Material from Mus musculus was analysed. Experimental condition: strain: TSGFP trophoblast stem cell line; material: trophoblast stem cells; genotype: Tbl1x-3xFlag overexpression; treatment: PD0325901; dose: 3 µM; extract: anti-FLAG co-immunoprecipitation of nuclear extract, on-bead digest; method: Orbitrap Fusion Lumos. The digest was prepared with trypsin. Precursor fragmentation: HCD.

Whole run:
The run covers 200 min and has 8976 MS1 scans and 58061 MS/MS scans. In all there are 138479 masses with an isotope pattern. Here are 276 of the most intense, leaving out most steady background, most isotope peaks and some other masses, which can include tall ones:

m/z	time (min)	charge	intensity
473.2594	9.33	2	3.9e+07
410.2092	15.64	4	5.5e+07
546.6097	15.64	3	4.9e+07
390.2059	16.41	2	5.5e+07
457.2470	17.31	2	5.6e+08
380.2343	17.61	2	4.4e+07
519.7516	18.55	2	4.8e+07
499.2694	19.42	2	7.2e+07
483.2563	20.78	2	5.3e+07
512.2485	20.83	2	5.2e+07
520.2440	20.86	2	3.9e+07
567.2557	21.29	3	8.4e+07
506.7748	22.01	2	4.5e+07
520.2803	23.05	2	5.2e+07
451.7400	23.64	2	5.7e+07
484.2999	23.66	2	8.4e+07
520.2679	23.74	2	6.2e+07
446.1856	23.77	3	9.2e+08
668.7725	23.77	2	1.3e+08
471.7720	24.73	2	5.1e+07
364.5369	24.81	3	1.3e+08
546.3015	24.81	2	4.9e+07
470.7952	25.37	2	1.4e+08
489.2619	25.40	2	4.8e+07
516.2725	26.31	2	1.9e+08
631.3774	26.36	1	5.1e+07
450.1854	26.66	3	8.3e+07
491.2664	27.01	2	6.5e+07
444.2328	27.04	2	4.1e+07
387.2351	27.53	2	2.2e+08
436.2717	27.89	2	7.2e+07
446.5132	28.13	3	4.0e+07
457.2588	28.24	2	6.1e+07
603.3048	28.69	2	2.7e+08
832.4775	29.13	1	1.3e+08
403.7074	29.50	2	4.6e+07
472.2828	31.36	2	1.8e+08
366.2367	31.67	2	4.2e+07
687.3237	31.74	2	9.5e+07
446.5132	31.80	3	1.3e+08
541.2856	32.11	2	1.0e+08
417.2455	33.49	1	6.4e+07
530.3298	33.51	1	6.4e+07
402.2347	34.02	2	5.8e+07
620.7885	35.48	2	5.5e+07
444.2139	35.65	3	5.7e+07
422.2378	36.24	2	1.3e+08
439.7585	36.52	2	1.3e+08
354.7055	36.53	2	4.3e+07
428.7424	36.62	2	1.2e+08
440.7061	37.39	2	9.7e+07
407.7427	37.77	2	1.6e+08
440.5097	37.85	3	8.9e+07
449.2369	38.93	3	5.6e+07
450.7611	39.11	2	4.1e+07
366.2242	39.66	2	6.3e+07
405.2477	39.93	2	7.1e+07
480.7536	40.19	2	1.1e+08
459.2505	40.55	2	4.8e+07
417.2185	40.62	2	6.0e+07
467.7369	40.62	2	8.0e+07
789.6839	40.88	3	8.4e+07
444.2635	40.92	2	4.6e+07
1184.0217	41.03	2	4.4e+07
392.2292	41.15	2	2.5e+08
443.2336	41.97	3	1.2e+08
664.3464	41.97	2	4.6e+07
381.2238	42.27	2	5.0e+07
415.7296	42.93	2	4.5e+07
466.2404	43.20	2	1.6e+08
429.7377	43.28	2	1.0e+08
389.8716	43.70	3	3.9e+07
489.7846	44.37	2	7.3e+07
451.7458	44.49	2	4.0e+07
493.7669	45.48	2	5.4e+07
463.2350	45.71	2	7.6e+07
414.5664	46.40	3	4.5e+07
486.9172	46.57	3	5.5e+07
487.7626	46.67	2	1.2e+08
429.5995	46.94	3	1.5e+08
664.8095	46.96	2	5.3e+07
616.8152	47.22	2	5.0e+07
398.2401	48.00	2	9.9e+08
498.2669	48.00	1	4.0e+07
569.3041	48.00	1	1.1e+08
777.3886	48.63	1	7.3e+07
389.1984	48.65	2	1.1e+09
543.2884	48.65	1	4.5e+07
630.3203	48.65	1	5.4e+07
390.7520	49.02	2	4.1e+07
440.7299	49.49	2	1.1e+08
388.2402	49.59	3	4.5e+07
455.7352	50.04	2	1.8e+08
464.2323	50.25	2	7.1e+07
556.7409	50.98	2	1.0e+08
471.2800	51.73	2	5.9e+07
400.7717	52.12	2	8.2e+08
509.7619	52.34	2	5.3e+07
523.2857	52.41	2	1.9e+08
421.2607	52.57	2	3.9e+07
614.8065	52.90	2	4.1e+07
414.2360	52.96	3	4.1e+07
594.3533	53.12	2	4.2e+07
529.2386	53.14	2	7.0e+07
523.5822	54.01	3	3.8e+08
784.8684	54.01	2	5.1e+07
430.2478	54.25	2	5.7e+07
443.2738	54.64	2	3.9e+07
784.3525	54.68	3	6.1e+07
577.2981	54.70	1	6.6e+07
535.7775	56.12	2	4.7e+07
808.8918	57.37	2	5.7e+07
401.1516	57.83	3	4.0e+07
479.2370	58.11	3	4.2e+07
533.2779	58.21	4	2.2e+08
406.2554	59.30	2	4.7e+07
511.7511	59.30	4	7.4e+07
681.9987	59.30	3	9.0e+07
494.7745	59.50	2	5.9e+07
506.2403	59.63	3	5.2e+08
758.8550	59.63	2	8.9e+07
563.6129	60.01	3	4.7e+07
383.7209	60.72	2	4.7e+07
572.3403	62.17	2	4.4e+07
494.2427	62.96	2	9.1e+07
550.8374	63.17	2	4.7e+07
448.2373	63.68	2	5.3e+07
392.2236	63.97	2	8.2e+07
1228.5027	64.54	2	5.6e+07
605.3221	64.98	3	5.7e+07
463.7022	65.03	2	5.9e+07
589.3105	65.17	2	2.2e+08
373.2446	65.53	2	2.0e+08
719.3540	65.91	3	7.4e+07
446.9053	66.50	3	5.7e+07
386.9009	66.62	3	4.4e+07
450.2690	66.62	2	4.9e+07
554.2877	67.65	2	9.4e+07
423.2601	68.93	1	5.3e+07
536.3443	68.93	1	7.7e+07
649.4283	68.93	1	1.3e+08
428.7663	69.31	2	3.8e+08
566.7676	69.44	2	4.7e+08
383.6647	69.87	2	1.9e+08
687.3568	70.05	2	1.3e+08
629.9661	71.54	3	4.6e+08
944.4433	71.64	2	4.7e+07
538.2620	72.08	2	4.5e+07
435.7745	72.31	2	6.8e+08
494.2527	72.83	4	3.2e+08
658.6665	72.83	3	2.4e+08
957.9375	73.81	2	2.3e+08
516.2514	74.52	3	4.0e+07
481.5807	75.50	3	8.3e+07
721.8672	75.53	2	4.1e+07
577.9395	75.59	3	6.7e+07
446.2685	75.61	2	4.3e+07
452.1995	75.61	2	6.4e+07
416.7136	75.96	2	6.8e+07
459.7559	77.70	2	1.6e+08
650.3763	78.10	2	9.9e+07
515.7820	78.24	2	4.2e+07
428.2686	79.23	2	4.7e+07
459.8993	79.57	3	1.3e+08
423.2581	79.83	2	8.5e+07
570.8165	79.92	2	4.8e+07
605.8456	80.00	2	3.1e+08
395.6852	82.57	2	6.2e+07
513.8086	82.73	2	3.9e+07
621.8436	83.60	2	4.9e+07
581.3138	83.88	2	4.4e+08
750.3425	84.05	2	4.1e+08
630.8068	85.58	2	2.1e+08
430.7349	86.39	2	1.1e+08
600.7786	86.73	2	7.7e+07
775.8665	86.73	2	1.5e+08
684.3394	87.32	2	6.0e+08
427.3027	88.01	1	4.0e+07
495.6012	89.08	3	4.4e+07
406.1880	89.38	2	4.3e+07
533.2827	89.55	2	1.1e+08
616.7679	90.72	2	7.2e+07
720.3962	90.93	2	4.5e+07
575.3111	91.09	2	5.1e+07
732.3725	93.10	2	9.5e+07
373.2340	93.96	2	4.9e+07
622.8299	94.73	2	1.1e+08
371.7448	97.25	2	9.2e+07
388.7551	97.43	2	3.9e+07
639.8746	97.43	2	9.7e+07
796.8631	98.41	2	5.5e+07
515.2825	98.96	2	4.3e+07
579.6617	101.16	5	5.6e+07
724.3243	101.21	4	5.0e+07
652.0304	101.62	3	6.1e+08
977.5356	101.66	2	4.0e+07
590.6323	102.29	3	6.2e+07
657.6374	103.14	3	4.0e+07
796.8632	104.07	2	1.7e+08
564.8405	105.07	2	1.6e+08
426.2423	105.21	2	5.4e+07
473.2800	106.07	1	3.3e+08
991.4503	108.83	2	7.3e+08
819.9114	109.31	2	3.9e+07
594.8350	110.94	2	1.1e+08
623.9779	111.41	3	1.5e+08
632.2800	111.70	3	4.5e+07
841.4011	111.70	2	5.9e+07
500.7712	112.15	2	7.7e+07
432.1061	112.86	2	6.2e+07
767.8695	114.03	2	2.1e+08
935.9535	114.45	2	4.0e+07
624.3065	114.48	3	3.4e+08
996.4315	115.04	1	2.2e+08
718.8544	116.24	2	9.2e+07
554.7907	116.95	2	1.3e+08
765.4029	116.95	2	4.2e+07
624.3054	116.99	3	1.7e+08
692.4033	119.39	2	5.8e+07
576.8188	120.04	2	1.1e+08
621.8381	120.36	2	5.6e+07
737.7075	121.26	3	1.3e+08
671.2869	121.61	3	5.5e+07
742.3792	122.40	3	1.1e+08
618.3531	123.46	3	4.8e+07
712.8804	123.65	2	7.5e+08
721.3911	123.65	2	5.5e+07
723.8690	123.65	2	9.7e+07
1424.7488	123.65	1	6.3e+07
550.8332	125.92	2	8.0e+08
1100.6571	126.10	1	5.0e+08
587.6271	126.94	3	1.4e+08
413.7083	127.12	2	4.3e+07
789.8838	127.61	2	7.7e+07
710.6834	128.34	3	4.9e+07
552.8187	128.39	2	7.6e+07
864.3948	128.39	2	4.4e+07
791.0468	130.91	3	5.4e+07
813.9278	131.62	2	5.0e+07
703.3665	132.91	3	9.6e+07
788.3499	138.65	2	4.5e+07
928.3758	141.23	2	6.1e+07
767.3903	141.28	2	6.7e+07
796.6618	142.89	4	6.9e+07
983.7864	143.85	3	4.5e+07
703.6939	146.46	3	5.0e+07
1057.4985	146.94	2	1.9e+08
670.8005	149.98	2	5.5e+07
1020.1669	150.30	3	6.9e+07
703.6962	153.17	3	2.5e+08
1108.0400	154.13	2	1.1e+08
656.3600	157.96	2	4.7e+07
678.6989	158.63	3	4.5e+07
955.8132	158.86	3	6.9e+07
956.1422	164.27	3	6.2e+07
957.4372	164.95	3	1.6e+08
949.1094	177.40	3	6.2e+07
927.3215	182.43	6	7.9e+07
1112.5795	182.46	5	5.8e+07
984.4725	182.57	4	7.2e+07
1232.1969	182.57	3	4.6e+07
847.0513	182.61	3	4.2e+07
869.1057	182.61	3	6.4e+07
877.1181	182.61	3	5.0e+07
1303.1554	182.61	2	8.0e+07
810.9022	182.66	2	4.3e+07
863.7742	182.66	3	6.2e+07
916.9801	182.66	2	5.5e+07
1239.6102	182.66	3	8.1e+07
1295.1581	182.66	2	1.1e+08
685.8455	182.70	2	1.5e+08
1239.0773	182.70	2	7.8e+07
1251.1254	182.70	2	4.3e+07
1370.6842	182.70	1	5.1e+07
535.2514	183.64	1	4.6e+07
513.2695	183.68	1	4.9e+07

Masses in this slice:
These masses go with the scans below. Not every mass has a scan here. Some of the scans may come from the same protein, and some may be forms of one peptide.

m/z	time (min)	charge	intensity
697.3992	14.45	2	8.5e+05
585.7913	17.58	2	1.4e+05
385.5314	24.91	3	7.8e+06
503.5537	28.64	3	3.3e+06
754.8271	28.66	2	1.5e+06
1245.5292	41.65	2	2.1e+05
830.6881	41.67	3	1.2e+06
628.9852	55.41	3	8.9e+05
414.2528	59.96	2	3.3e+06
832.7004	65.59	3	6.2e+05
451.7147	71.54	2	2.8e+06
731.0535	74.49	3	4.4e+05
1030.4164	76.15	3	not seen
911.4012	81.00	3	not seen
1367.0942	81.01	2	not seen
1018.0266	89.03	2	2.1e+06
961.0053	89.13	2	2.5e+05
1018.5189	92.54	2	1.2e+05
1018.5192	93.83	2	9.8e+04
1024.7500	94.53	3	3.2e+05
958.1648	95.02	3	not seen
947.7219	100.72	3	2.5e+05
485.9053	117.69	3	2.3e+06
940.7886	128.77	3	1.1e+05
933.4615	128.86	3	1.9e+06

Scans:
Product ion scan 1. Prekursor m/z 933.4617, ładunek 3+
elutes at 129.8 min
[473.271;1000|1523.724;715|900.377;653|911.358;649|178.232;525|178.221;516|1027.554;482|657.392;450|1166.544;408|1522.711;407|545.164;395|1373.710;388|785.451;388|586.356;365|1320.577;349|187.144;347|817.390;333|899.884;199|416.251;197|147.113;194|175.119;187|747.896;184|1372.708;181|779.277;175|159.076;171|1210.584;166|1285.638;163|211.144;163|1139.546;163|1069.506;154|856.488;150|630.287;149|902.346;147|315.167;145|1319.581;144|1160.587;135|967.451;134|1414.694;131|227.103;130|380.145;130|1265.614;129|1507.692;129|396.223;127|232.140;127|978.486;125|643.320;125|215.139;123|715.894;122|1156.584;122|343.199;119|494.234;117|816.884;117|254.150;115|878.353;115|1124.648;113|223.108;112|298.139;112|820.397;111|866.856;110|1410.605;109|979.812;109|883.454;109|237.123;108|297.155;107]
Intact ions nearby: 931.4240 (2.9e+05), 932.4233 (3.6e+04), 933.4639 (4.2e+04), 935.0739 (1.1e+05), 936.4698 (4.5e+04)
Identified fragments:
ion	m/z
y1	147.113
y4	416.251
y5	473.271
y6	586.356
y7	657.392
y8	785.451
y9	856.488
y11	1027.554
y12	1156.584
y13	1285.638
y13 2+	643.320
b2	159.076
b9	883.454
internal NTV-H2O	297.155
internal AEP	298.139
internal NTV	315.167
internal PLAN	396.223
Top candidate: SAEPLANTVLASETEEEGNAQALGPTAK (0.90)
Protein: Treacle protein (Tcof1, O08784)

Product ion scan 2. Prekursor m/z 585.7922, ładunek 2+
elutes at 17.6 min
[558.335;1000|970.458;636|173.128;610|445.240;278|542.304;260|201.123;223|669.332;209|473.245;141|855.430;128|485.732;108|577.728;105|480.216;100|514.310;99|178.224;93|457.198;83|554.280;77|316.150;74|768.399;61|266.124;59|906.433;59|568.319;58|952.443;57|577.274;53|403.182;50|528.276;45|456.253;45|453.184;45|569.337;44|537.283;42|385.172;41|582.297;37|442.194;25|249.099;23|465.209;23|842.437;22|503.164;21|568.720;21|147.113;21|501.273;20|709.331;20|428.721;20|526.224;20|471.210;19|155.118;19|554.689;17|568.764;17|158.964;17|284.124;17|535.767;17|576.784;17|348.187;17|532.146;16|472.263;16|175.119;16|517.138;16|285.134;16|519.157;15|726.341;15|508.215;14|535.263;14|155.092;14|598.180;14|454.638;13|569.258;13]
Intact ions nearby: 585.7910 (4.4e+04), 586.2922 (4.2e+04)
Identified fragments:
ion	m/z
y1	147.113
y4	348.187
y5	445.240
y6	582.297
y7	669.332
y8	768.399
y9	855.430
y10	970.458
y10 2+	485.732
y11 2+	535.263
b2	201.123
b3	316.150
b4	403.182
b7	726.341
y10-H2O	952.443
b4-H2O	385.172
a2	173.128
precursor-H2O 2+	576.784
precursor-NH3 2+	577.274
y11 2+ iso1	535.767
Top candidate: TVN[Deamidated]SVSHPGSGK (0.99)
Protein: Treacle protein (Tcof1, O08784)

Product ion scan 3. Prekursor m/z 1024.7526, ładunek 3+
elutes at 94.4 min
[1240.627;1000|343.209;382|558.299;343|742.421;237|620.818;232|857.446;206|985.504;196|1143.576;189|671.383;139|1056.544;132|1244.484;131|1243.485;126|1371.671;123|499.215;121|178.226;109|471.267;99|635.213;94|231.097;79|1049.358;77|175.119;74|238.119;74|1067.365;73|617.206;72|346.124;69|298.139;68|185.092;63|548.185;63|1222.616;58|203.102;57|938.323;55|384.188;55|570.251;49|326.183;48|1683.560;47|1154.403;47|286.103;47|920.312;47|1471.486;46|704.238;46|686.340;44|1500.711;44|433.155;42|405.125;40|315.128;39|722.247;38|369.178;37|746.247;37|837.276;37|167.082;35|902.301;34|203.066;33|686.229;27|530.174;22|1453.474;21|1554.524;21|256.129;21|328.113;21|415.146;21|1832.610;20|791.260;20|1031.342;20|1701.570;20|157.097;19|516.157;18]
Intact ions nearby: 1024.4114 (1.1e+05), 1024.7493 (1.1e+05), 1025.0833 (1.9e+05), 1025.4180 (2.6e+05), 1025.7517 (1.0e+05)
Identified fragments:
ion	m/z
y1	175.119
y3	343.209
y4	471.267
y5	558.299
y6	671.383
y7	742.421
y8	857.446
y9	985.504
y10	1056.544
y11	1143.576
y12	1240.627
y12 2+	620.818
y13	1371.671
y13 2+	686.340
y14	1500.711
b2	231.097
b3	346.124
b4	433.155
b5	548.185
b6	635.213
b7	722.247
b9	938.323
b10	1067.365
b11	1154.403
b14	1471.486
b16	1701.570
b17	1832.610
y3-NH3	326.183
y12-H2O	1222.616
b3-H2O	328.113
b4-H2O	415.146
b5-H2O	530.174
b6-H2O	617.206
b7-H2O	704.238
b9-H2O	920.312
b10-H2O	1049.358
b14-H2O	1453.474
b15-H2O	1554.524
b16-H2O	1683.560
a2	203.102
internal PS-CO	157.097
internal PS-H2O	167.082
internal PS	185.092
internal DS	203.066
internal PSA-H2O	238.119
internal PSA	256.129
internal AQD	315.128
internal PSAQ	384.188
internal DSDS	405.125
internal PSAQD	499.215
internal PSAQDA	570.251
Top candidate: TEDSDSSSEESDSDTEMPSAQDAISQPAR (0.99)
Protein: a variant or close relative of Treacle protein (Tcof1, O08784)

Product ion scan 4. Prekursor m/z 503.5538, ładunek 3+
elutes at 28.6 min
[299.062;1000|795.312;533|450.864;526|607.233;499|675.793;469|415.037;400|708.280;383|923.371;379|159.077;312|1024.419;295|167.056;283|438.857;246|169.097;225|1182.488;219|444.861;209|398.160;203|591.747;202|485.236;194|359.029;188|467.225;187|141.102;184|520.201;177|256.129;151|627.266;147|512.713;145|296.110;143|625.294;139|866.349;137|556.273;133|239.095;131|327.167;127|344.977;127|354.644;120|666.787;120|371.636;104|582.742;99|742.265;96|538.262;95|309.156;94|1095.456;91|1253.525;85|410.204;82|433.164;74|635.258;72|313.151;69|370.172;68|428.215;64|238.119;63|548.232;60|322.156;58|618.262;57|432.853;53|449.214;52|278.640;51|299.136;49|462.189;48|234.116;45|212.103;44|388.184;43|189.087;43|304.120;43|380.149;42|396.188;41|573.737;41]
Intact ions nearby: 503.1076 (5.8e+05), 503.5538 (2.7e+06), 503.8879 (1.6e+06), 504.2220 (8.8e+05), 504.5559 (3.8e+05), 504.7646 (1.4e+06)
Identified fragments:
ion	m/z
y2	296.110
y3	433.164
y4	520.201
y5	607.233
y5 2+	304.120
y6	708.280
y6 2+	354.644
y7	795.312
y7 2+	398.160
y8	866.349
y9	923.371
y9 2+	462.189
y10	1024.419
y10 2+	512.713
y11	1095.456
y11 2+	548.232
y12	1182.488
y12 2+	591.747
y13	1253.525
y13 2+	627.266
y14 2+	675.793
y14 3+	450.864
b2	159.077
b3	256.129
b4	327.167
b6	485.236
y12-H2O 2+	582.742
y13-H2O 2+	618.262
y14-H2O 2+	666.787
b3-H2O	238.119
b4-H2O	309.156
b5-H2O	396.188
b6-H2O	467.225
b8-H2O	625.294
internal PA-CO	141.102
internal PA	169.097
internal ST	189.087
internal PASAT	428.215
Top candidate: GTPASATGASTSSHC[Methylthio]K (0.99)
Protein: Treacle protein (Tcof1, O08784)

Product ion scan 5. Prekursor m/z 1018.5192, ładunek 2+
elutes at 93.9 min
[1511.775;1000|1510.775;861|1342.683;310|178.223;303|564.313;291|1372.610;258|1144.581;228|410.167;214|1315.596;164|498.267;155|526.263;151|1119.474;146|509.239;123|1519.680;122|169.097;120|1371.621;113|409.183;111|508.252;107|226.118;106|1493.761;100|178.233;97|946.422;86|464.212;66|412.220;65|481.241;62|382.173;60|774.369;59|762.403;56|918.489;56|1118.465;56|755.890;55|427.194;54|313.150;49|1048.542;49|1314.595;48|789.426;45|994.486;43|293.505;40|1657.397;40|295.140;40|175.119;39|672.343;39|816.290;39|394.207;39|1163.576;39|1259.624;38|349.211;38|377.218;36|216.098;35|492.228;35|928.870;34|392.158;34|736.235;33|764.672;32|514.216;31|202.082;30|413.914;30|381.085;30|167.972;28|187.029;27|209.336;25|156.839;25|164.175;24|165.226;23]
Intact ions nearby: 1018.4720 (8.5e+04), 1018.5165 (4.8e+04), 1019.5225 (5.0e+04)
Identified fragments:
ion	m/z
y3	349.211
y7	762.403
y9	918.489
y11	1144.581
y13	1342.683
y15	1510.775
y15 2+	755.890
b2	202.082
b5	427.194
b6	526.263
y15-NH3	1493.761
b5-H2O	409.183
b5-NH3	410.167
b6-H2O	508.252
b6-NH3	509.239
a6	498.267
internal GPA	226.118
internal SGPA	313.150
y15 iso1	1511.775
Top candidate: NSGPAVPAPTPEGVQAVN[Deamidated]TTK (0.55) / NSGPAVPAPTPEGVQ[Deamidated]AVNTTK (0.30) / anything else (0.15)
Protein: a variant or close relative of Treacle protein (Tcof1, O08784)

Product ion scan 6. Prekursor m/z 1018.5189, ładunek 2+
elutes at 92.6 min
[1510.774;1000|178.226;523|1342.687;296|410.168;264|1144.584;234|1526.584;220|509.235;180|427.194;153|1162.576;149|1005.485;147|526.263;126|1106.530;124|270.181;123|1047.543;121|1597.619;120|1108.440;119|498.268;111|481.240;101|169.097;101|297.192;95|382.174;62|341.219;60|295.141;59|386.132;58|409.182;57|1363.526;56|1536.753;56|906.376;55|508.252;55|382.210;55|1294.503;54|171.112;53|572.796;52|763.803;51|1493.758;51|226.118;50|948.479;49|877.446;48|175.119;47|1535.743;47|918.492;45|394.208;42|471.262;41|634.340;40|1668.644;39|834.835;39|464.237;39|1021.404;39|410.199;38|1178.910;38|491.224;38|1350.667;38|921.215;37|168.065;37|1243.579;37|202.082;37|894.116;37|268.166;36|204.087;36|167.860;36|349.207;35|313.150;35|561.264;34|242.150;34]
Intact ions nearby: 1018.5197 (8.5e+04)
Identified fragments:
ion	m/z
y3	349.207
y4	464.237
y6	634.340
y9	918.492
y10	1047.543
y11	1144.584
y11 2+	572.796
y13	1342.687
y15	1510.774
b2	202.082
b5	427.194
b6	526.263
y15-NH3	1493.758
b5-H2O	409.182
b5-NH3	410.168
b6-H2O	508.252
b6-NH3	509.235
a6	498.268
internal PA	169.097
internal AV	171.112
internal GPA	226.118
internal PAV	268.166
internal SGPA	313.150
Top candidate: NSGPAVPAPTPEGVQAVN[Deamidated]TTK (0.95)
Protein: a variant or close relative of Treacle protein (Tcof1, O08784)

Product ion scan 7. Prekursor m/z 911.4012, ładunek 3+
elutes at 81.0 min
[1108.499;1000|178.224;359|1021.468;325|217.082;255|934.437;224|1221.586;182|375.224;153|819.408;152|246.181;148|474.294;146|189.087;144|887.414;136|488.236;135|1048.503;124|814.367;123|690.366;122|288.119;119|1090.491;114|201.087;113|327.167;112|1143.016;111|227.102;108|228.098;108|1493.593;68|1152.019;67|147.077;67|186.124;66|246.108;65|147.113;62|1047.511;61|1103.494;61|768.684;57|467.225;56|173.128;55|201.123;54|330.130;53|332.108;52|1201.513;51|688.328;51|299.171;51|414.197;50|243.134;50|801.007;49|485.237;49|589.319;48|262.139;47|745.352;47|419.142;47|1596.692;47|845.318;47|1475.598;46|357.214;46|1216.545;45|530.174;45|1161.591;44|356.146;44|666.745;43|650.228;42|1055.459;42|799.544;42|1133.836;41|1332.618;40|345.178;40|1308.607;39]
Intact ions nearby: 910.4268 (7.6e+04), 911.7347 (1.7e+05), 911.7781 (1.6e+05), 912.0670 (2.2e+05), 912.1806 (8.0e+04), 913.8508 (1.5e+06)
Identified fragments:
ion	m/z
y1	147.113
y2	246.181
y3	375.224
y4	474.294
y5	589.319
y6	690.366
y7	819.408
y8	934.437
y9	1021.468
y10	1108.499
y11	1221.586
y12	1308.607
b3	246.108
b4	345.178
b8	688.328
b9	745.352
y3-H2O	357.214
y10-H2O	1090.491
b3-H2O	228.098
b4-H2O	327.167
b5-H2O	414.197
b6-H2O	485.237
b10-H2O	814.367
b17-H2O	1493.593
internal TV-CO	173.128
internal SE-CO	189.087
internal TV	201.123
internal SE	217.082
internal SED	332.108
internal SSED	419.142
Top candidate: SGTVSAGQGSSSSEDSSISSDETDVEVK (0.99)
Protein: Treacle protein (Tcof1, O08784)

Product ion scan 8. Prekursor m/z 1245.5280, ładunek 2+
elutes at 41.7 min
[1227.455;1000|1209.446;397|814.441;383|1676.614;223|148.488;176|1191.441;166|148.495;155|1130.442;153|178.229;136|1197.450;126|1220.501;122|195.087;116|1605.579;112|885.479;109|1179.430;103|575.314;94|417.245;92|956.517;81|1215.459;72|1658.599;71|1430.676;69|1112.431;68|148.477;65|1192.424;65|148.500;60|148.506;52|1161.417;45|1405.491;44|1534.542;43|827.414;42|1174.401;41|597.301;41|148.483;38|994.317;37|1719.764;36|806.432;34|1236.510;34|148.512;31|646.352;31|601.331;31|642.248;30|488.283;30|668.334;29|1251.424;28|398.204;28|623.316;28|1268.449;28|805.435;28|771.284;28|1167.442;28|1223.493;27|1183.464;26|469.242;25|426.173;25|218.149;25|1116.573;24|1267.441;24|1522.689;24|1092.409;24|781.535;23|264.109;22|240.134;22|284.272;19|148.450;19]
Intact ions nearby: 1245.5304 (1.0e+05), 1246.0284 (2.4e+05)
Identified fragments:
ion	m/z
y2	218.149
y4	417.245
y5	488.283
y6	575.314
y7	646.352
y9	814.441
y10	885.479
y11	956.517
y15	1430.676
y18	1719.764
b2	195.087
b5	426.173
b7	642.248
b8	771.284
b14	1405.491
b15	1534.542
b16	1605.579
b17	1676.614
b3-H2O	264.109
b17-H2O	1658.599
internal AAP	240.134
internal PAASA	398.204
internal PAASAA	469.242
Top candidate: GHSGSSEESSDSEEEAAPAASAAQAK (0.99)
Protein: Treacle protein (Tcof1, O08784)

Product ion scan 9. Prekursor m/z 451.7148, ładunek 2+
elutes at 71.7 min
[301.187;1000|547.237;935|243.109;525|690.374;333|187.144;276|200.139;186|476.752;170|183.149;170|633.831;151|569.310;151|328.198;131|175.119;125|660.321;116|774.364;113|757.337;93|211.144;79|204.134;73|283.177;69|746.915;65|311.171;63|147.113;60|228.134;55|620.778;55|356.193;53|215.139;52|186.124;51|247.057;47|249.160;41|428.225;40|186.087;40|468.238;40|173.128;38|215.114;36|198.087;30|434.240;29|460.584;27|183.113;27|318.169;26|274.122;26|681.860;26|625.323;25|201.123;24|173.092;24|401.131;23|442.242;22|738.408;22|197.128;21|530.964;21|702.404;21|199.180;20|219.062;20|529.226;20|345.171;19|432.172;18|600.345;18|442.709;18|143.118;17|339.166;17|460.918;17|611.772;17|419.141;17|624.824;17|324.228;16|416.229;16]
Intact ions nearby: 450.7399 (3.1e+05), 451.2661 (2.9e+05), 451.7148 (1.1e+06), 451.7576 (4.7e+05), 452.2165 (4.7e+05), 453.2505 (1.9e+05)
Identified fragments:
ion	m/z
y1	147.113
y2	204.134
y3	301.187
y5	547.237
y5 2+	274.122
y6	660.321
y7	774.364
b3	243.109
b4	356.193
y2-H2O	186.124
y3-H2O	283.177
y4-H2O	432.172
y7-NH3	757.337
b4-NH3	339.166
a3	215.114
a4	328.198
precursor-H2O 2+	442.709
internal LP-CO	183.149
internal AN	186.087
internal NL-CO	200.139
internal LP	211.144
internal PC[Methylthio]-CO	219.062
internal NL	228.134
internal PC[Methylthio]	247.057
internal PC[Methylthio]PG	401.131
Top candidate: GANLPC[Methylthio]PGK (0.99)
Protein: Treacle protein (Tcof1, O08784)

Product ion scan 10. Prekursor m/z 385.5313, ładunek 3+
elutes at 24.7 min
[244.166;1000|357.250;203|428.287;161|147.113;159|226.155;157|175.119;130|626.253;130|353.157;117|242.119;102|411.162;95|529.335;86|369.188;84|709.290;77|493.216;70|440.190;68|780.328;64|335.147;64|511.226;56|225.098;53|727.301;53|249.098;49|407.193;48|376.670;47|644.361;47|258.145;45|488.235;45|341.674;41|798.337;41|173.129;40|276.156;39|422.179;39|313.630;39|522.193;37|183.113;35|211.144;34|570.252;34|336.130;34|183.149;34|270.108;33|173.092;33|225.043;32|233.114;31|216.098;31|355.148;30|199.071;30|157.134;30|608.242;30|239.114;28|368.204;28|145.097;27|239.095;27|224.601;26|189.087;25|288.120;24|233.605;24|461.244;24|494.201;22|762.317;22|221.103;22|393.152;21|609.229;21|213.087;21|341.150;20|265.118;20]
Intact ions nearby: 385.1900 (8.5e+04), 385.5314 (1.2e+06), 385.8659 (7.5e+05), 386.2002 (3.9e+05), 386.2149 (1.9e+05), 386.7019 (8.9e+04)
Identified fragments:
ion	m/z
y1	147.113
y2	244.166
y3	357.250
y4	428.287
y5	529.335
y6	644.361
b2	216.098
b3	353.157
b4	440.190
b5	511.226
b6	626.253
b6 2+	313.630
b7	727.301
b8	798.337
y2-H2O	226.155
y9-H2O 2+	461.244
b2-NH3	199.071
b3-H2O	335.147
b3-NH3	336.130
b4-H2O	422.179
b5-H2O	493.216
b5-NH3	494.201
b6-H2O	608.242
b6-NH3	609.229
b7-H2O	709.290
b7-H2O 2+	355.148
b8-H2O	780.328
internal TA-CO	145.097
internal TA	173.092
internal LP-CO	183.149
internal LP	211.144
internal HS	225.098
internal ADT-H2O	270.108
internal ADT	288.120
internal HSAD	411.162
Top candidate: SQHSADTALPK (0.98)
Protein: a variant or close relative of Treacle protein (Tcof1, O08784)

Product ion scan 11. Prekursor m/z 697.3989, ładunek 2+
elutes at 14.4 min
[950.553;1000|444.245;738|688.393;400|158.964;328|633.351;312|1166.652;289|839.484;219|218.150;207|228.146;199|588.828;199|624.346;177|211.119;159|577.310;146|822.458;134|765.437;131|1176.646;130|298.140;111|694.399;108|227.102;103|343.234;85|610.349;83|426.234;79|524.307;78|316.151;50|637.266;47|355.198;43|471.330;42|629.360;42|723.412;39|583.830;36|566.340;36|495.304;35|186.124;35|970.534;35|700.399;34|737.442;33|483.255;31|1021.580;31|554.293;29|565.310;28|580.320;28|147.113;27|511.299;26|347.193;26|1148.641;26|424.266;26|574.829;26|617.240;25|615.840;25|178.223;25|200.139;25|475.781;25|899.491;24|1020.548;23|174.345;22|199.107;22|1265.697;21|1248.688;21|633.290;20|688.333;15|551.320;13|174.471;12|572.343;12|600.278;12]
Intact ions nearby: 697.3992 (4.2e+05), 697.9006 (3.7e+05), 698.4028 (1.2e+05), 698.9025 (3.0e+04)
Identified fragments:
ion	m/z
y1	147.113
y2	218.150
y3	347.193
y4	444.245
y5	572.343
y6	629.360
y7	700.399
y9	899.491
y10	970.534
y12	1166.652
y12 2+	583.830
b2	228.146
b4	424.266
b5	495.304
b6	566.340
b7	694.399
b8	765.437
b9	822.458
b10	950.553
b10 2+	475.781
b11 2+	524.307
b12	1176.646
b12 2+	588.828
b13 2+	624.346
y2-H2O	200.139
y4-H2O	426.234
y12-H2O	1148.641
y12-H2O 2+	574.829
b2-NH3	211.119
b12-NH3 2+	580.320
a8	737.442
precursor-H2O 2+	688.393
internal GK	186.124
internal PE-CO	199.107
internal PE	227.102
internal PEA	298.140
internal KPE	355.198
Top candidate: ARPVAAQAGKPEAK (0.99)
Protein: Treacle protein (Tcof1, O08784)

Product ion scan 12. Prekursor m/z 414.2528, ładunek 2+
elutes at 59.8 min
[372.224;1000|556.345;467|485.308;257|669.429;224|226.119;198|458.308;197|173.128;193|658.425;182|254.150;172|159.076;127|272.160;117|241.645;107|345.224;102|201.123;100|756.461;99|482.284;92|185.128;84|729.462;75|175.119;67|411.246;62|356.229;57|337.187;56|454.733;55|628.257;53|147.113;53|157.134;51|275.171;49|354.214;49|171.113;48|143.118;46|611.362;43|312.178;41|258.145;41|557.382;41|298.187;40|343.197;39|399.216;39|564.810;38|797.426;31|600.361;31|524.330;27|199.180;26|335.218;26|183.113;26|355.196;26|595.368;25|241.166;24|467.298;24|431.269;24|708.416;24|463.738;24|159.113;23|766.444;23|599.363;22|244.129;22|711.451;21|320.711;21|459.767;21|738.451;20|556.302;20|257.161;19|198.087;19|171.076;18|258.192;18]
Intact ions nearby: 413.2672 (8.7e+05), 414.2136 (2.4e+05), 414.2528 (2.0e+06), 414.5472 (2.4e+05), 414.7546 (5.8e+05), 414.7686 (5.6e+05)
Identified fragments:
ion	m/z
y1	147.113
y2	275.171
y3	372.224
y4	485.308
y5	556.345
y6	669.429
y6 2+	335.218
y7	756.461
b2	159.076
b3	272.160
b4	343.197
y2-H2O	257.161
y2-NH3	258.145
y3-H2O	354.214
y3-NH3	355.196
y4-H2O	467.298
y7-H2O	738.451
b3-H2O	254.150
internal LA-CO	157.134
internal SL-CO	173.128
internal SL-H2O	183.113
internal LA	185.128
internal SL	201.123
internal PQ	226.119
Top candidate: ASLALPQK (0.99)
Protein: Treacle protein (Tcof1, O08784)

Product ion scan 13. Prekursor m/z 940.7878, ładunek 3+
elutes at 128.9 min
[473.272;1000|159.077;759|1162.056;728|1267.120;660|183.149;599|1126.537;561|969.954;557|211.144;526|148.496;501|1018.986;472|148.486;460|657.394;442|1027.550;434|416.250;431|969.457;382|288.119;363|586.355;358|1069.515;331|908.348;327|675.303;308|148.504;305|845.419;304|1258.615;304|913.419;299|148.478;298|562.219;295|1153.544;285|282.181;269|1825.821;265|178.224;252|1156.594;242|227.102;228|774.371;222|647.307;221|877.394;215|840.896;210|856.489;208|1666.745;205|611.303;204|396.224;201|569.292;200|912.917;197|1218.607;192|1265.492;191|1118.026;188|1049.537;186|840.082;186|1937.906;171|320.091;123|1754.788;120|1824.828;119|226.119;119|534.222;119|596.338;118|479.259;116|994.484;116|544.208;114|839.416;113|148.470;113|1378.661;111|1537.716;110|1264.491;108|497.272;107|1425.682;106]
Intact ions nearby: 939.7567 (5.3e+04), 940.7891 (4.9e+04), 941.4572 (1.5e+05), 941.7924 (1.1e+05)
Against scan 1, the neutral mass is about 21.98 Da heavier. The peaks in common include that scan's b2, y4, y5, y6, y7, y9, y11 and y12.
Identified fragments:
ion	m/z
y4	416.250
y5	473.272
y6	586.355
y7	657.394
y9	856.489
y11	1027.550
y12	1156.594
y15	1537.716
y16	1666.745
y17 2+	877.394
y18	1824.828
y18 2+	912.917
y19	1937.906
y19 2+	969.457
y20 2+	1018.986
y21 2+	1069.515
y22 2+	1126.537
y23 2+	1162.056
y24 2+	1218.607
y25 2+	1267.120
b2	159.077
b3	288.119
b6	569.292
y22-NH3 2+	1118.026
y23-NH3 2+	1153.544
y25-NH3 2+	1258.615
internal PL-CO	183.149
internal PL	211.144
internal EP	227.102
internal PLA	282.181
internal PLAN	396.224
internal PLANT	497.272
internal PLANTV	596.338
y18 2+ iso1	913.419
y19 2+ iso1	969.954
Top candidate: SAEPLANTVLASETEEEGNAQALGPTAK with a sodium ion in place of a proton (+21.982 Da); the site is not settled (0.90)
Protein: Treacle protein (Tcof1, O08784)

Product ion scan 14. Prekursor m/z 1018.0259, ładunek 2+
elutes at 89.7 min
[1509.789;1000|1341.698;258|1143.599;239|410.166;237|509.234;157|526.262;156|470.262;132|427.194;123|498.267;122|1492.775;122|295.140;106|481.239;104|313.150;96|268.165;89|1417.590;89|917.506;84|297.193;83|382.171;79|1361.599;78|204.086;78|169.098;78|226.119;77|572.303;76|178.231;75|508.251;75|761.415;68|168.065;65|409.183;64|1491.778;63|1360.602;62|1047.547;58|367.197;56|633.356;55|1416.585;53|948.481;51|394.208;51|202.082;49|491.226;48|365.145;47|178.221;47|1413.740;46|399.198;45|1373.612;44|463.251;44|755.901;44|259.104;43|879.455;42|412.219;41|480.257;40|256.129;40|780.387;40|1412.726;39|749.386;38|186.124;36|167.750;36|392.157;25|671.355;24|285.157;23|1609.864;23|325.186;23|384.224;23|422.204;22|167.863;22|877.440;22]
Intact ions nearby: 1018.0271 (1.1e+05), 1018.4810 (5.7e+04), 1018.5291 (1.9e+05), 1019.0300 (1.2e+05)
Against scan 6, the neutral mass is about 0.99 Da lighter. Shared peaks include that scan's b2, b5 and b6. Shifted by that mass, divided by the ion's charge: that scan's y4 to 463.251, y6 to 633.356, y9 to 917.506, y11 to 1143.599, y11 2+ to 572.303.
Identified fragments:
ion	m/z
y4	463.251
y6	633.356
y7	761.415
y9	917.506
y11	1143.599
y11 2+	572.303
y13	1341.698
y13 2+	671.355
y14	1412.726
y15	1509.789
b2	202.082
b3	259.104
b5	427.194
b6	526.262
y15-H2O	1491.778
y15-NH3	1492.775
b5-H2O	409.183
b5-NH3	410.166
b6-H2O	508.251
b6-NH3	509.234
a5	399.198
a6	498.267
internal PA	169.098
internal GPA	226.119
internal PAV	268.165
internal GVQ	285.157
internal SGPA	313.150
internal GPAV	325.186
internal PAPT	367.197
y14 iso1	1413.740
Top candidate: NSGPAVPAPTPEGVQAVNTTK (0.99)
Protein: a variant or close relative of Treacle protein (Tcof1, O08784)

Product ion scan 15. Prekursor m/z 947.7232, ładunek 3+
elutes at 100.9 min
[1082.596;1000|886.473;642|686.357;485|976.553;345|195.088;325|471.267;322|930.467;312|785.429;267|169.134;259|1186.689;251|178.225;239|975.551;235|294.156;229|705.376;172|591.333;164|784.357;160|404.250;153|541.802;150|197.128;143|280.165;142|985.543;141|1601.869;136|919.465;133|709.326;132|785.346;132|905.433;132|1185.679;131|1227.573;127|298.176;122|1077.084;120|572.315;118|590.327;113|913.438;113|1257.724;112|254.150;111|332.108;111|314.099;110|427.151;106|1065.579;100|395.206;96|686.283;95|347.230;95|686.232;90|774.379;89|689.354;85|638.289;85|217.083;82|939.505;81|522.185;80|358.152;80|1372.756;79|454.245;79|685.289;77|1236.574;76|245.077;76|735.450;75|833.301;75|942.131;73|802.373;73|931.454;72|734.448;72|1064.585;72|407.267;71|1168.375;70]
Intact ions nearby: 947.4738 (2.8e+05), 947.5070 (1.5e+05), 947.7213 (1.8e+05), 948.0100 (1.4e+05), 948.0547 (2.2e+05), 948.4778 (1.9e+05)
Identified fragments:
ion	m/z
y4	471.267
y5	572.315
y6	686.357
y7	785.429
y8	886.473
y9	985.543
y10	1082.596
y10 2+	541.802
b3	332.108
b11	1168.375
y4-NH3	454.245
y10-H2O	1064.585
b3-H2O	314.099
internal PVT-H2O	280.165
internal PVT	298.176
Top candidate: DSETSSEDDSDSEDEMPVTVNTPQAR (0.90)
Protein: Treacle protein (Tcof1, O08784)
Probable second peptide in the scan: GHVTQDAPIPGSPLYTIK, charge 2, m/z 947.51; its peaks: b2 195.088, b3 294.156, b4 395.206, b6 638.289, b7 709.326, y6 734.448, b9 919.465, y9 975.551, y11 1185.679

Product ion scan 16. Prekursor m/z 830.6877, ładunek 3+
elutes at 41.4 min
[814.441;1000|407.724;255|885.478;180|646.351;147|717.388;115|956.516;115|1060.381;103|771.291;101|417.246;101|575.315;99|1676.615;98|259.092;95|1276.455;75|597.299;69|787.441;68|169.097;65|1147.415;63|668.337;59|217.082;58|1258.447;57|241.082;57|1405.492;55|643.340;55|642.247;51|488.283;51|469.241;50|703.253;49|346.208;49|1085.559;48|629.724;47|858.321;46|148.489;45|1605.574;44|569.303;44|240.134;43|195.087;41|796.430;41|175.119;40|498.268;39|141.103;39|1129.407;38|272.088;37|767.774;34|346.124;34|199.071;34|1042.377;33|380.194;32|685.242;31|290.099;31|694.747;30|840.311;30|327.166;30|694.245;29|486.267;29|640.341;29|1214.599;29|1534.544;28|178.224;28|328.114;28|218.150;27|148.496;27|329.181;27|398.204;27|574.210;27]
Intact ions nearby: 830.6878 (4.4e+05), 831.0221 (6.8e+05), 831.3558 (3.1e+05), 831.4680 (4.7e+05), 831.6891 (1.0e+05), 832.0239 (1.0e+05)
The same neutral mass as scan 8, in a different charge state and at about the same time. The peaks in common include scan 8's y2, y4, y5, y6, y7, y9, y10 and y11.
Identified fragments:
ion	m/z
y2	218.150
y3	346.208
y4	417.246
y5	488.283
y6	575.315
y7	646.351
y8	717.388
y9	814.441
y9 2+	407.724
y10	885.478
y11	956.516
y12	1085.559
y13	1214.599
b2	195.087
b7	642.247
b8	771.291
b9	858.321
b11	1060.381
b12	1147.415
b12 2+	574.210
b13	1276.455
b14	1405.492
b14 2+	703.253
b15	1534.544
b15 2+	767.774
b16	1605.574
b17	1676.615
y3-NH3	329.181
y9-H2O	796.430
b9-H2O	840.311
b11-H2O	1042.377
b12-H2O	1129.407
b13-H2O	1258.447
b13-H2O 2+	629.724
b14-H2O 2+	694.245
internal AP-CO	141.103
internal AP	169.097
internal SE-H2O	199.071
internal SE	217.082
internal AAP	240.134
internal EE-H2O	241.082
internal EE	259.092
internal SSD-H2O	272.088
internal SSD	290.099
internal PAAS	327.166
internal SEE-H2O	328.114
internal SEE	346.124
internal PAASA	398.204
internal PAASAA	469.241
b14-H2O 2+ iso1	694.747
Top candidate: GHSGSSEESSDSEEEAAPAASAAQAK (0.99)
Protein: Treacle protein (Tcof1, O08784)

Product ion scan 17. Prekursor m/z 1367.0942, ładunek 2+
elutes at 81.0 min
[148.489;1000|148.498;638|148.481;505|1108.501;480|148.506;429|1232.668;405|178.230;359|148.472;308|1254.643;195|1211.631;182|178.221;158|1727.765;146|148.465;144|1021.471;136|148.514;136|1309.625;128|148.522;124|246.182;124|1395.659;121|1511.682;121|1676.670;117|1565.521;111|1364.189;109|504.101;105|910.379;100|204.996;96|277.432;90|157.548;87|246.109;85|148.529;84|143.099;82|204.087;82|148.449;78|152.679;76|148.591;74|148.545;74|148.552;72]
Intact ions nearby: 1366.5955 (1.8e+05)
Identified fragments:
ion	m/z
y2	246.182
y9	1021.471
y10	1108.501
y13	1395.659
b3	246.109
Top candidate: SGTVSAGQGSSSSEDSSISSDETDVEVK selected as M+1 (0.55) / anything else (0.45)
Protein: Treacle protein (Tcof1, O08784), if the peptide is right

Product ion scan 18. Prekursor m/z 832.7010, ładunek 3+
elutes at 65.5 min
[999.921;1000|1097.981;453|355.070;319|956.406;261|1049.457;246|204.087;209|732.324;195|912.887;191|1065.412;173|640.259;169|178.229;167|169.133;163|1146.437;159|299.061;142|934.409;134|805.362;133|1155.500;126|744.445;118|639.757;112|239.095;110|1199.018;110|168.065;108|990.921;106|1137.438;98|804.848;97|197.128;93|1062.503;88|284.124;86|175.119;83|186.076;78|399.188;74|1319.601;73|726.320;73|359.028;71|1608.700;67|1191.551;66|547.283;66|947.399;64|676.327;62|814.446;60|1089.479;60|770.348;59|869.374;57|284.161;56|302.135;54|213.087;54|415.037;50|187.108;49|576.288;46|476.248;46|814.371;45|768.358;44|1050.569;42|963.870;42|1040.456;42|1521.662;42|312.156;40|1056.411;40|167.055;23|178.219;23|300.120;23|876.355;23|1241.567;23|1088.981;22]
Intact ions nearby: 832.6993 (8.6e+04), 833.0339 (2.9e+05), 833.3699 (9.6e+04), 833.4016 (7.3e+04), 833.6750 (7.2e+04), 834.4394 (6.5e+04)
Identified fragments:
ion	m/z
y1	175.119
y4	476.248
y5	547.283
y6	676.327
y7	805.362
y8	934.409
y9	1062.503
y10	1191.551
y11	1319.601
y13	1521.662
y14	1608.700
y14 2+	804.848
y15 2+	869.374
y16 2+	912.887
y17 2+	956.406
y18 2+	999.921
y19 2+	1049.457
y20 2+	1097.981
y20 3+	732.324
y21 2+	1155.500
y22 2+	1199.018
b2	187.108
b3	302.135
b4	399.188
y17-H2O 2+	947.399
y18-H2O 2+	990.921
y19-H2O 2+	1040.456
y20-H2O 2+	1088.981
y20-NH3 2+	1089.479
b3-H2O	284.124
internal PV-CO	169.133
internal PV	197.128
internal DP	213.087
internal PVS	284.161
internal SDP	300.120
internal DPV	312.156
Top candidate: VSDPVSSSESSDQEKEEEAATER (0.99)
Protein: Treacle protein (Tcof1, O08784)

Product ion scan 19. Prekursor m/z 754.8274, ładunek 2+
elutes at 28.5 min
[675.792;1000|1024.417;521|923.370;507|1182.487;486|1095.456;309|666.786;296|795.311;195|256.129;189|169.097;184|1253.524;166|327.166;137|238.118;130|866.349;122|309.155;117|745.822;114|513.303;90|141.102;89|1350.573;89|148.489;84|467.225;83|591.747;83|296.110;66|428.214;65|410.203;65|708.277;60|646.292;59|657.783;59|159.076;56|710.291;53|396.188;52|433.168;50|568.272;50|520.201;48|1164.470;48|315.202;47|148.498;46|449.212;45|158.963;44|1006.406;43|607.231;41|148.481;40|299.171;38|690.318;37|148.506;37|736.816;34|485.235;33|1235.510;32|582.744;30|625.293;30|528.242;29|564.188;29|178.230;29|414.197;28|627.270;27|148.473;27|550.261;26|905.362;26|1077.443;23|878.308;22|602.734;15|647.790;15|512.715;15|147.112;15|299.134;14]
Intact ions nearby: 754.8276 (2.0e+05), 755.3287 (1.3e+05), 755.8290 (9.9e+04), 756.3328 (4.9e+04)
Same neutral mass as scan 4, in a different charge state and at about the same time. The peaks in common include scan 4's y10, y10 2+, y11, y12, y12 2+, y13, y13 2+ and y14 2+.
Identified fragments:
ion	m/z
y1	147.112
y2	296.110
y3	433.168
y4	520.201
y5	607.231
y6	708.277
y7	795.311
y8	866.349
y9	923.370
y10	1024.417
y10 2+	512.715
y11	1095.456
y12	1182.487
y12 2+	591.747
y13	1253.524
y13 2+	627.270
y14	1350.573
y14 2+	675.792
b2	159.076
b3	256.129
b4	327.166
b5	414.197
b6	485.235
y9-H2O	905.362
y10-H2O	1006.406
y11-H2O	1077.443
y12-H2O	1164.470
y12-H2O 2+	582.744
y13-H2O	1235.510
y14-H2O 2+	666.786
b3-H2O	238.118
b4-H2O	309.155
b5-H2O	396.188
b6-H2O	467.225
b7-H2O	568.272
b8-H2O	625.293
a4	299.171
precursor-H2O 2+	745.822
internal PA-CO	141.102
internal PA	169.097
internal PASAT	428.214
Top candidate: GTPASATGASTSSHC[Methylthio]K (0.99)
Protein: Treacle protein (Tcof1, O08784)

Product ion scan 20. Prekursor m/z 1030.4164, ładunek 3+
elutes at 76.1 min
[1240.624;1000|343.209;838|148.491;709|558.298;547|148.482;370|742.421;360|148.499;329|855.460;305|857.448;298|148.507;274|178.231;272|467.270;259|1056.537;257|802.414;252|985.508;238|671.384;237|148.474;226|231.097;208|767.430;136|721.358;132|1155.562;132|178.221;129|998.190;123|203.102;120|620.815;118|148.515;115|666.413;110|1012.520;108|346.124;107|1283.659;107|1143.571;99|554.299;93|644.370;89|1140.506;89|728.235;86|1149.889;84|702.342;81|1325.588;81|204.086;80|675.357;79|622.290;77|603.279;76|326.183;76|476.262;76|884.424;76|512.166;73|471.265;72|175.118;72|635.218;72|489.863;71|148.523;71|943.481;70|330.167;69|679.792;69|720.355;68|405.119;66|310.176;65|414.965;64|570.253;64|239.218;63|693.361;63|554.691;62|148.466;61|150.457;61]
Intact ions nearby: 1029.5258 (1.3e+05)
Identified fragments:
ion	m/z
y1	175.118
y3	343.209
y4	471.265
y5	558.298
y6	671.384
y7	742.421
y8	857.448
y9	985.508
y10	1056.537
y11	1143.571
y12	1240.624
y12 2+	620.815
b2	231.097
b3	346.124
b6	635.218
y3-NH3	326.183
a2	203.102
internal PSAQDA	570.253
Top candidate: TEDSDSSSEESDSDTEM[Oxidation]PSAQDAISQPAR selected as M+1 (0.99)
Protein: a variant or close relative of Treacle protein (Tcof1, O08784)

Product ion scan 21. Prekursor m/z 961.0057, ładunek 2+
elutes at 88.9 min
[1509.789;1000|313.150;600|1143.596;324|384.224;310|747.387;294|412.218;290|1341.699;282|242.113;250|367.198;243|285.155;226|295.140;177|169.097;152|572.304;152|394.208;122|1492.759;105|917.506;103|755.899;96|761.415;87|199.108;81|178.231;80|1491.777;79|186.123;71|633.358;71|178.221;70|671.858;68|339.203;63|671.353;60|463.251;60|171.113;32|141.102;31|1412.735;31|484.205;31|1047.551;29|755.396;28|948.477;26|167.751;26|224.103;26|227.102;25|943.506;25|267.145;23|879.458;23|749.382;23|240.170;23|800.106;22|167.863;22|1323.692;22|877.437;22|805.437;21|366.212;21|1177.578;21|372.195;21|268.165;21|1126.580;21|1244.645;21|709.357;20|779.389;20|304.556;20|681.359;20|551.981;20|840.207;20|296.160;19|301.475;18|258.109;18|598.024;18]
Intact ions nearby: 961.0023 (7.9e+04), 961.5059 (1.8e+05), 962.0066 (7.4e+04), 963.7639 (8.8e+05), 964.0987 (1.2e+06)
Against scan 14, the neutral mass is about 114.04 Da lighter. The peaks in common include that scan's y7, y9, y11, y11 2+, y13, y13 2+, y14 and y15. Shifted by that mass: scan 14's b5 to 313.150 (b4 here), b6 to 412.218 (b5 here).
Identified fragments:
ion	m/z
y4	463.251
y6	633.358
y7	761.415
y9	917.506
y11	1143.596
y11 2+	572.304
y12	1244.645
y13	1341.699
y13 2+	671.353
y14	1412.735
y15	1509.789
y15 2+	755.396
b3	242.113
b4	313.150
b5	412.218
y11-NH3	1126.580
y13-H2O	1323.692
y15-H2O	1491.777
y15-NH3	1492.759
b3-H2O	224.103
b4-H2O	295.140
b5-H2O	394.208
a4	285.155
a5	384.224
internal PA-CO	141.102
internal PA	169.097
internal AV	171.113
internal PT	199.108
internal PE	227.102
internal PAV	268.165
internal PTP	296.160
internal AVPA	339.203
internal PAPT	367.198
y13 2+ iso1	671.858
Top candidate: SGPAVPAPTPEGVQAVNTTK (0.99)
Protein: a variant or close relative of Treacle protein (Tcof1, O08784)

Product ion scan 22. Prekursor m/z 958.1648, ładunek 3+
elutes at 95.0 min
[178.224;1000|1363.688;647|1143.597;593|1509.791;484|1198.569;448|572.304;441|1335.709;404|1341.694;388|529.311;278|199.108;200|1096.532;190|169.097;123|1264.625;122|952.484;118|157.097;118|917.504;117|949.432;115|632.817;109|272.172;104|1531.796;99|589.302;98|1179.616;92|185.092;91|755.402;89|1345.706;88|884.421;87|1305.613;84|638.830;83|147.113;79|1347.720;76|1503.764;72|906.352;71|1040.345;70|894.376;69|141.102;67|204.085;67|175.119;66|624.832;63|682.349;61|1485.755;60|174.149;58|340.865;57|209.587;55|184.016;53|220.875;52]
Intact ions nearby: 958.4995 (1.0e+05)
Relative to scan 14, this peptide measures about 837.44 Da heavier. Recurring here: scan 14's y9, y11, y11 2+, y13 and y15. Shifted by that mass: scan 14's b3 to 1096.532 (b11 here), b5 to 1264.625 (b13 here), b6 to 1363.688 (b14 here).
Identified fragments:
ion	m/z
y1	147.113
y9	917.504
y11	1143.597
y11 2+	572.304
y13	1341.694
y15	1509.791
y15 2+	755.402
b2	185.092
b9	952.484
b11	1096.532
b13	1264.625
b13 2+	632.817
b14	1363.688
b14 2+	682.349
b16	1531.796
a2	157.097
internal PA-CO	141.102
internal PA	169.097
internal PT	199.108
Top candidate: SPPVSVNRN[Deamidated]SGPAVPAPTPEGVQAVNTTK (0.75) / SPPVSVN[Deamidated]RNSGPAVPAPTPEGVQAVNTTK (0.10)
Protein: a variant or close relative of Treacle protein (Tcof1, O08784)

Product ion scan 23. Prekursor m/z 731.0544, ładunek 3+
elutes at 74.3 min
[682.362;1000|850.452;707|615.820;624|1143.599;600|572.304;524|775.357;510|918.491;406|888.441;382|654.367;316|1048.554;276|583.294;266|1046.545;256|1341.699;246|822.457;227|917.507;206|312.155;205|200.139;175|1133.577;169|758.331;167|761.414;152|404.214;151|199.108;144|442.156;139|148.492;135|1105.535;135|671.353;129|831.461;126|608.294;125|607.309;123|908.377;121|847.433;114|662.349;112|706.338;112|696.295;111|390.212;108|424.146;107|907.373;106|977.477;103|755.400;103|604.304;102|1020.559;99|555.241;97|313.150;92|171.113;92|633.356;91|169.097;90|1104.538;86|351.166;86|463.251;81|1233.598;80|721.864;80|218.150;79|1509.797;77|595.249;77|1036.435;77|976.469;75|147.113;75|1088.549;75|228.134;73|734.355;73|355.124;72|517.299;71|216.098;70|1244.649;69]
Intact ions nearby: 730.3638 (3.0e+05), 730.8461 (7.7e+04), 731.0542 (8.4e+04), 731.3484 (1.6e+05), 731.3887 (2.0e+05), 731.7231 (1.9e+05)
Against scan 14, the neutral mass is about 156.10 Da heavier. Recurring here: that scan's y6, y7, y9, y11, y11 2+, y13, y13 2+ and y15. Shifted by that mass: that scan's b5 to 583.294 (b6 here), b6 to 682.362 (b7 here).
Identified fragments:
ion	m/z
y1	147.113
y4	463.251
y6	633.356
y7	761.414
y9	917.507
y10	1046.545
y11	1143.599
y11 2+	572.304
y12	1244.649
y13	1341.699
y13 2+	671.353
y15	1509.797
y15 2+	755.400
b6	583.294
b7	682.362
b8 2+	390.212
b9	850.452
b11	1048.554
y13-H2O 2+	662.349
a7	654.367
a9	822.457
a11	1020.559
internal PA	169.097
internal AV	171.113
internal PT	199.108
internal VQ-CO	200.139
internal NT	216.098
internal VQ	228.134
internal SGPA	313.150
Top candidate: RNSGPAVPAPTPEGVQAVNTTK (0.99)
Protein: a variant or close relative of Treacle protein (Tcof1, O08784)

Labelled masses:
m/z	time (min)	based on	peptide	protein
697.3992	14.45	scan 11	ARPVAAQAGKPEAK	Tcof1
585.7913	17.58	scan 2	TVN[Deamidated]SVSHPGSGK	Tcof1
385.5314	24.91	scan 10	SQHSADTALPK	a variant or close relative of Tcof1
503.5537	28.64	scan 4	GTPASATGASTSSHC[Methylthio]K	Tcof1
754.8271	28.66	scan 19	GTPASATGASTSSHC[Methylthio]K	Tcof1
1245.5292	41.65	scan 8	GHSGSSEESSDSEEEAAPAASAAQAK	Tcof1
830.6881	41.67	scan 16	GHSGSSEESSDSEEEAAPAASAAQAK	Tcof1
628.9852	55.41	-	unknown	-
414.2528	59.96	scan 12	ASLALPQK	Tcof1
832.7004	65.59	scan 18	VSDPVSSSESSDQEKEEEAATER	Tcof1
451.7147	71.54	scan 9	GANLPC[Methylthio]PGK	Tcof1
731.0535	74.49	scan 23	RNSGPAVPAPTPEGVQAVNTTK	a variant or close relative of Tcof1
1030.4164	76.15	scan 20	TEDSDSSSEESDSDTEM[Oxidation]PSAQDAISQPAR selected as M+1	a variant or close relative of Tcof1
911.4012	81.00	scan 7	SGTVSAGQGSSSSEDSSISSDETDVEVK	Tcof1
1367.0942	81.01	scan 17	SGTVSAGQGSSSSEDSSISSDETDVEVK selected as M+1 (uncertain)	Tcof1, if the peptide is right
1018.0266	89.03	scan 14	NSGPAVPAPTPEGVQAVNTTK	a variant or close relative of Tcof1
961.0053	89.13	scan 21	SGPAVPAPTPEGVQAVNTTK	a variant or close relative of Tcof1
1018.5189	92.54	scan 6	NSGPAVPAPTPEGVQAVN[Deamidated]TTK	a variant or close relative of Tcof1
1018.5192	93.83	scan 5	NSGPAVPAPTPEGVQAVN[Deamidated]TTK (site uncertain)	a variant or close relative of Tcof1
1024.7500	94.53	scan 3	TEDSDSSSEESDSDTEMPSAQDAISQPAR	a variant or close relative of Tcof1
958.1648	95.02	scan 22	SPPVSVNRN[Deamidated]SGPAVPAPTPEGVQAVNTTK (site uncertain)	a variant or close relative of Tcof1
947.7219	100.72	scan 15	DSETSSEDDSDSEDEMPVTVNTPQAR	Tcof1
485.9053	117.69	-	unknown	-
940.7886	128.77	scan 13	SAEPLANTVLASETEEEGNAQALGPTAK, carrying a sodium ion in place of a proton (+21.982 Da) at an undetermined site	Tcof1
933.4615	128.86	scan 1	SAEPLANTVLASETEEEGNAQALGPTAK	Tcof1

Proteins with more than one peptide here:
- Scans 1, 2, 3, 4, 5, 6, 7, 8, 9, 10, 11, 12, 13, 14, 15, 16, 18, 19, 20, 21, 22 and 23: 16 peptides of Treacle protein (Tcof1, O08784) or of its close relatives. Scan 17 may belong here too.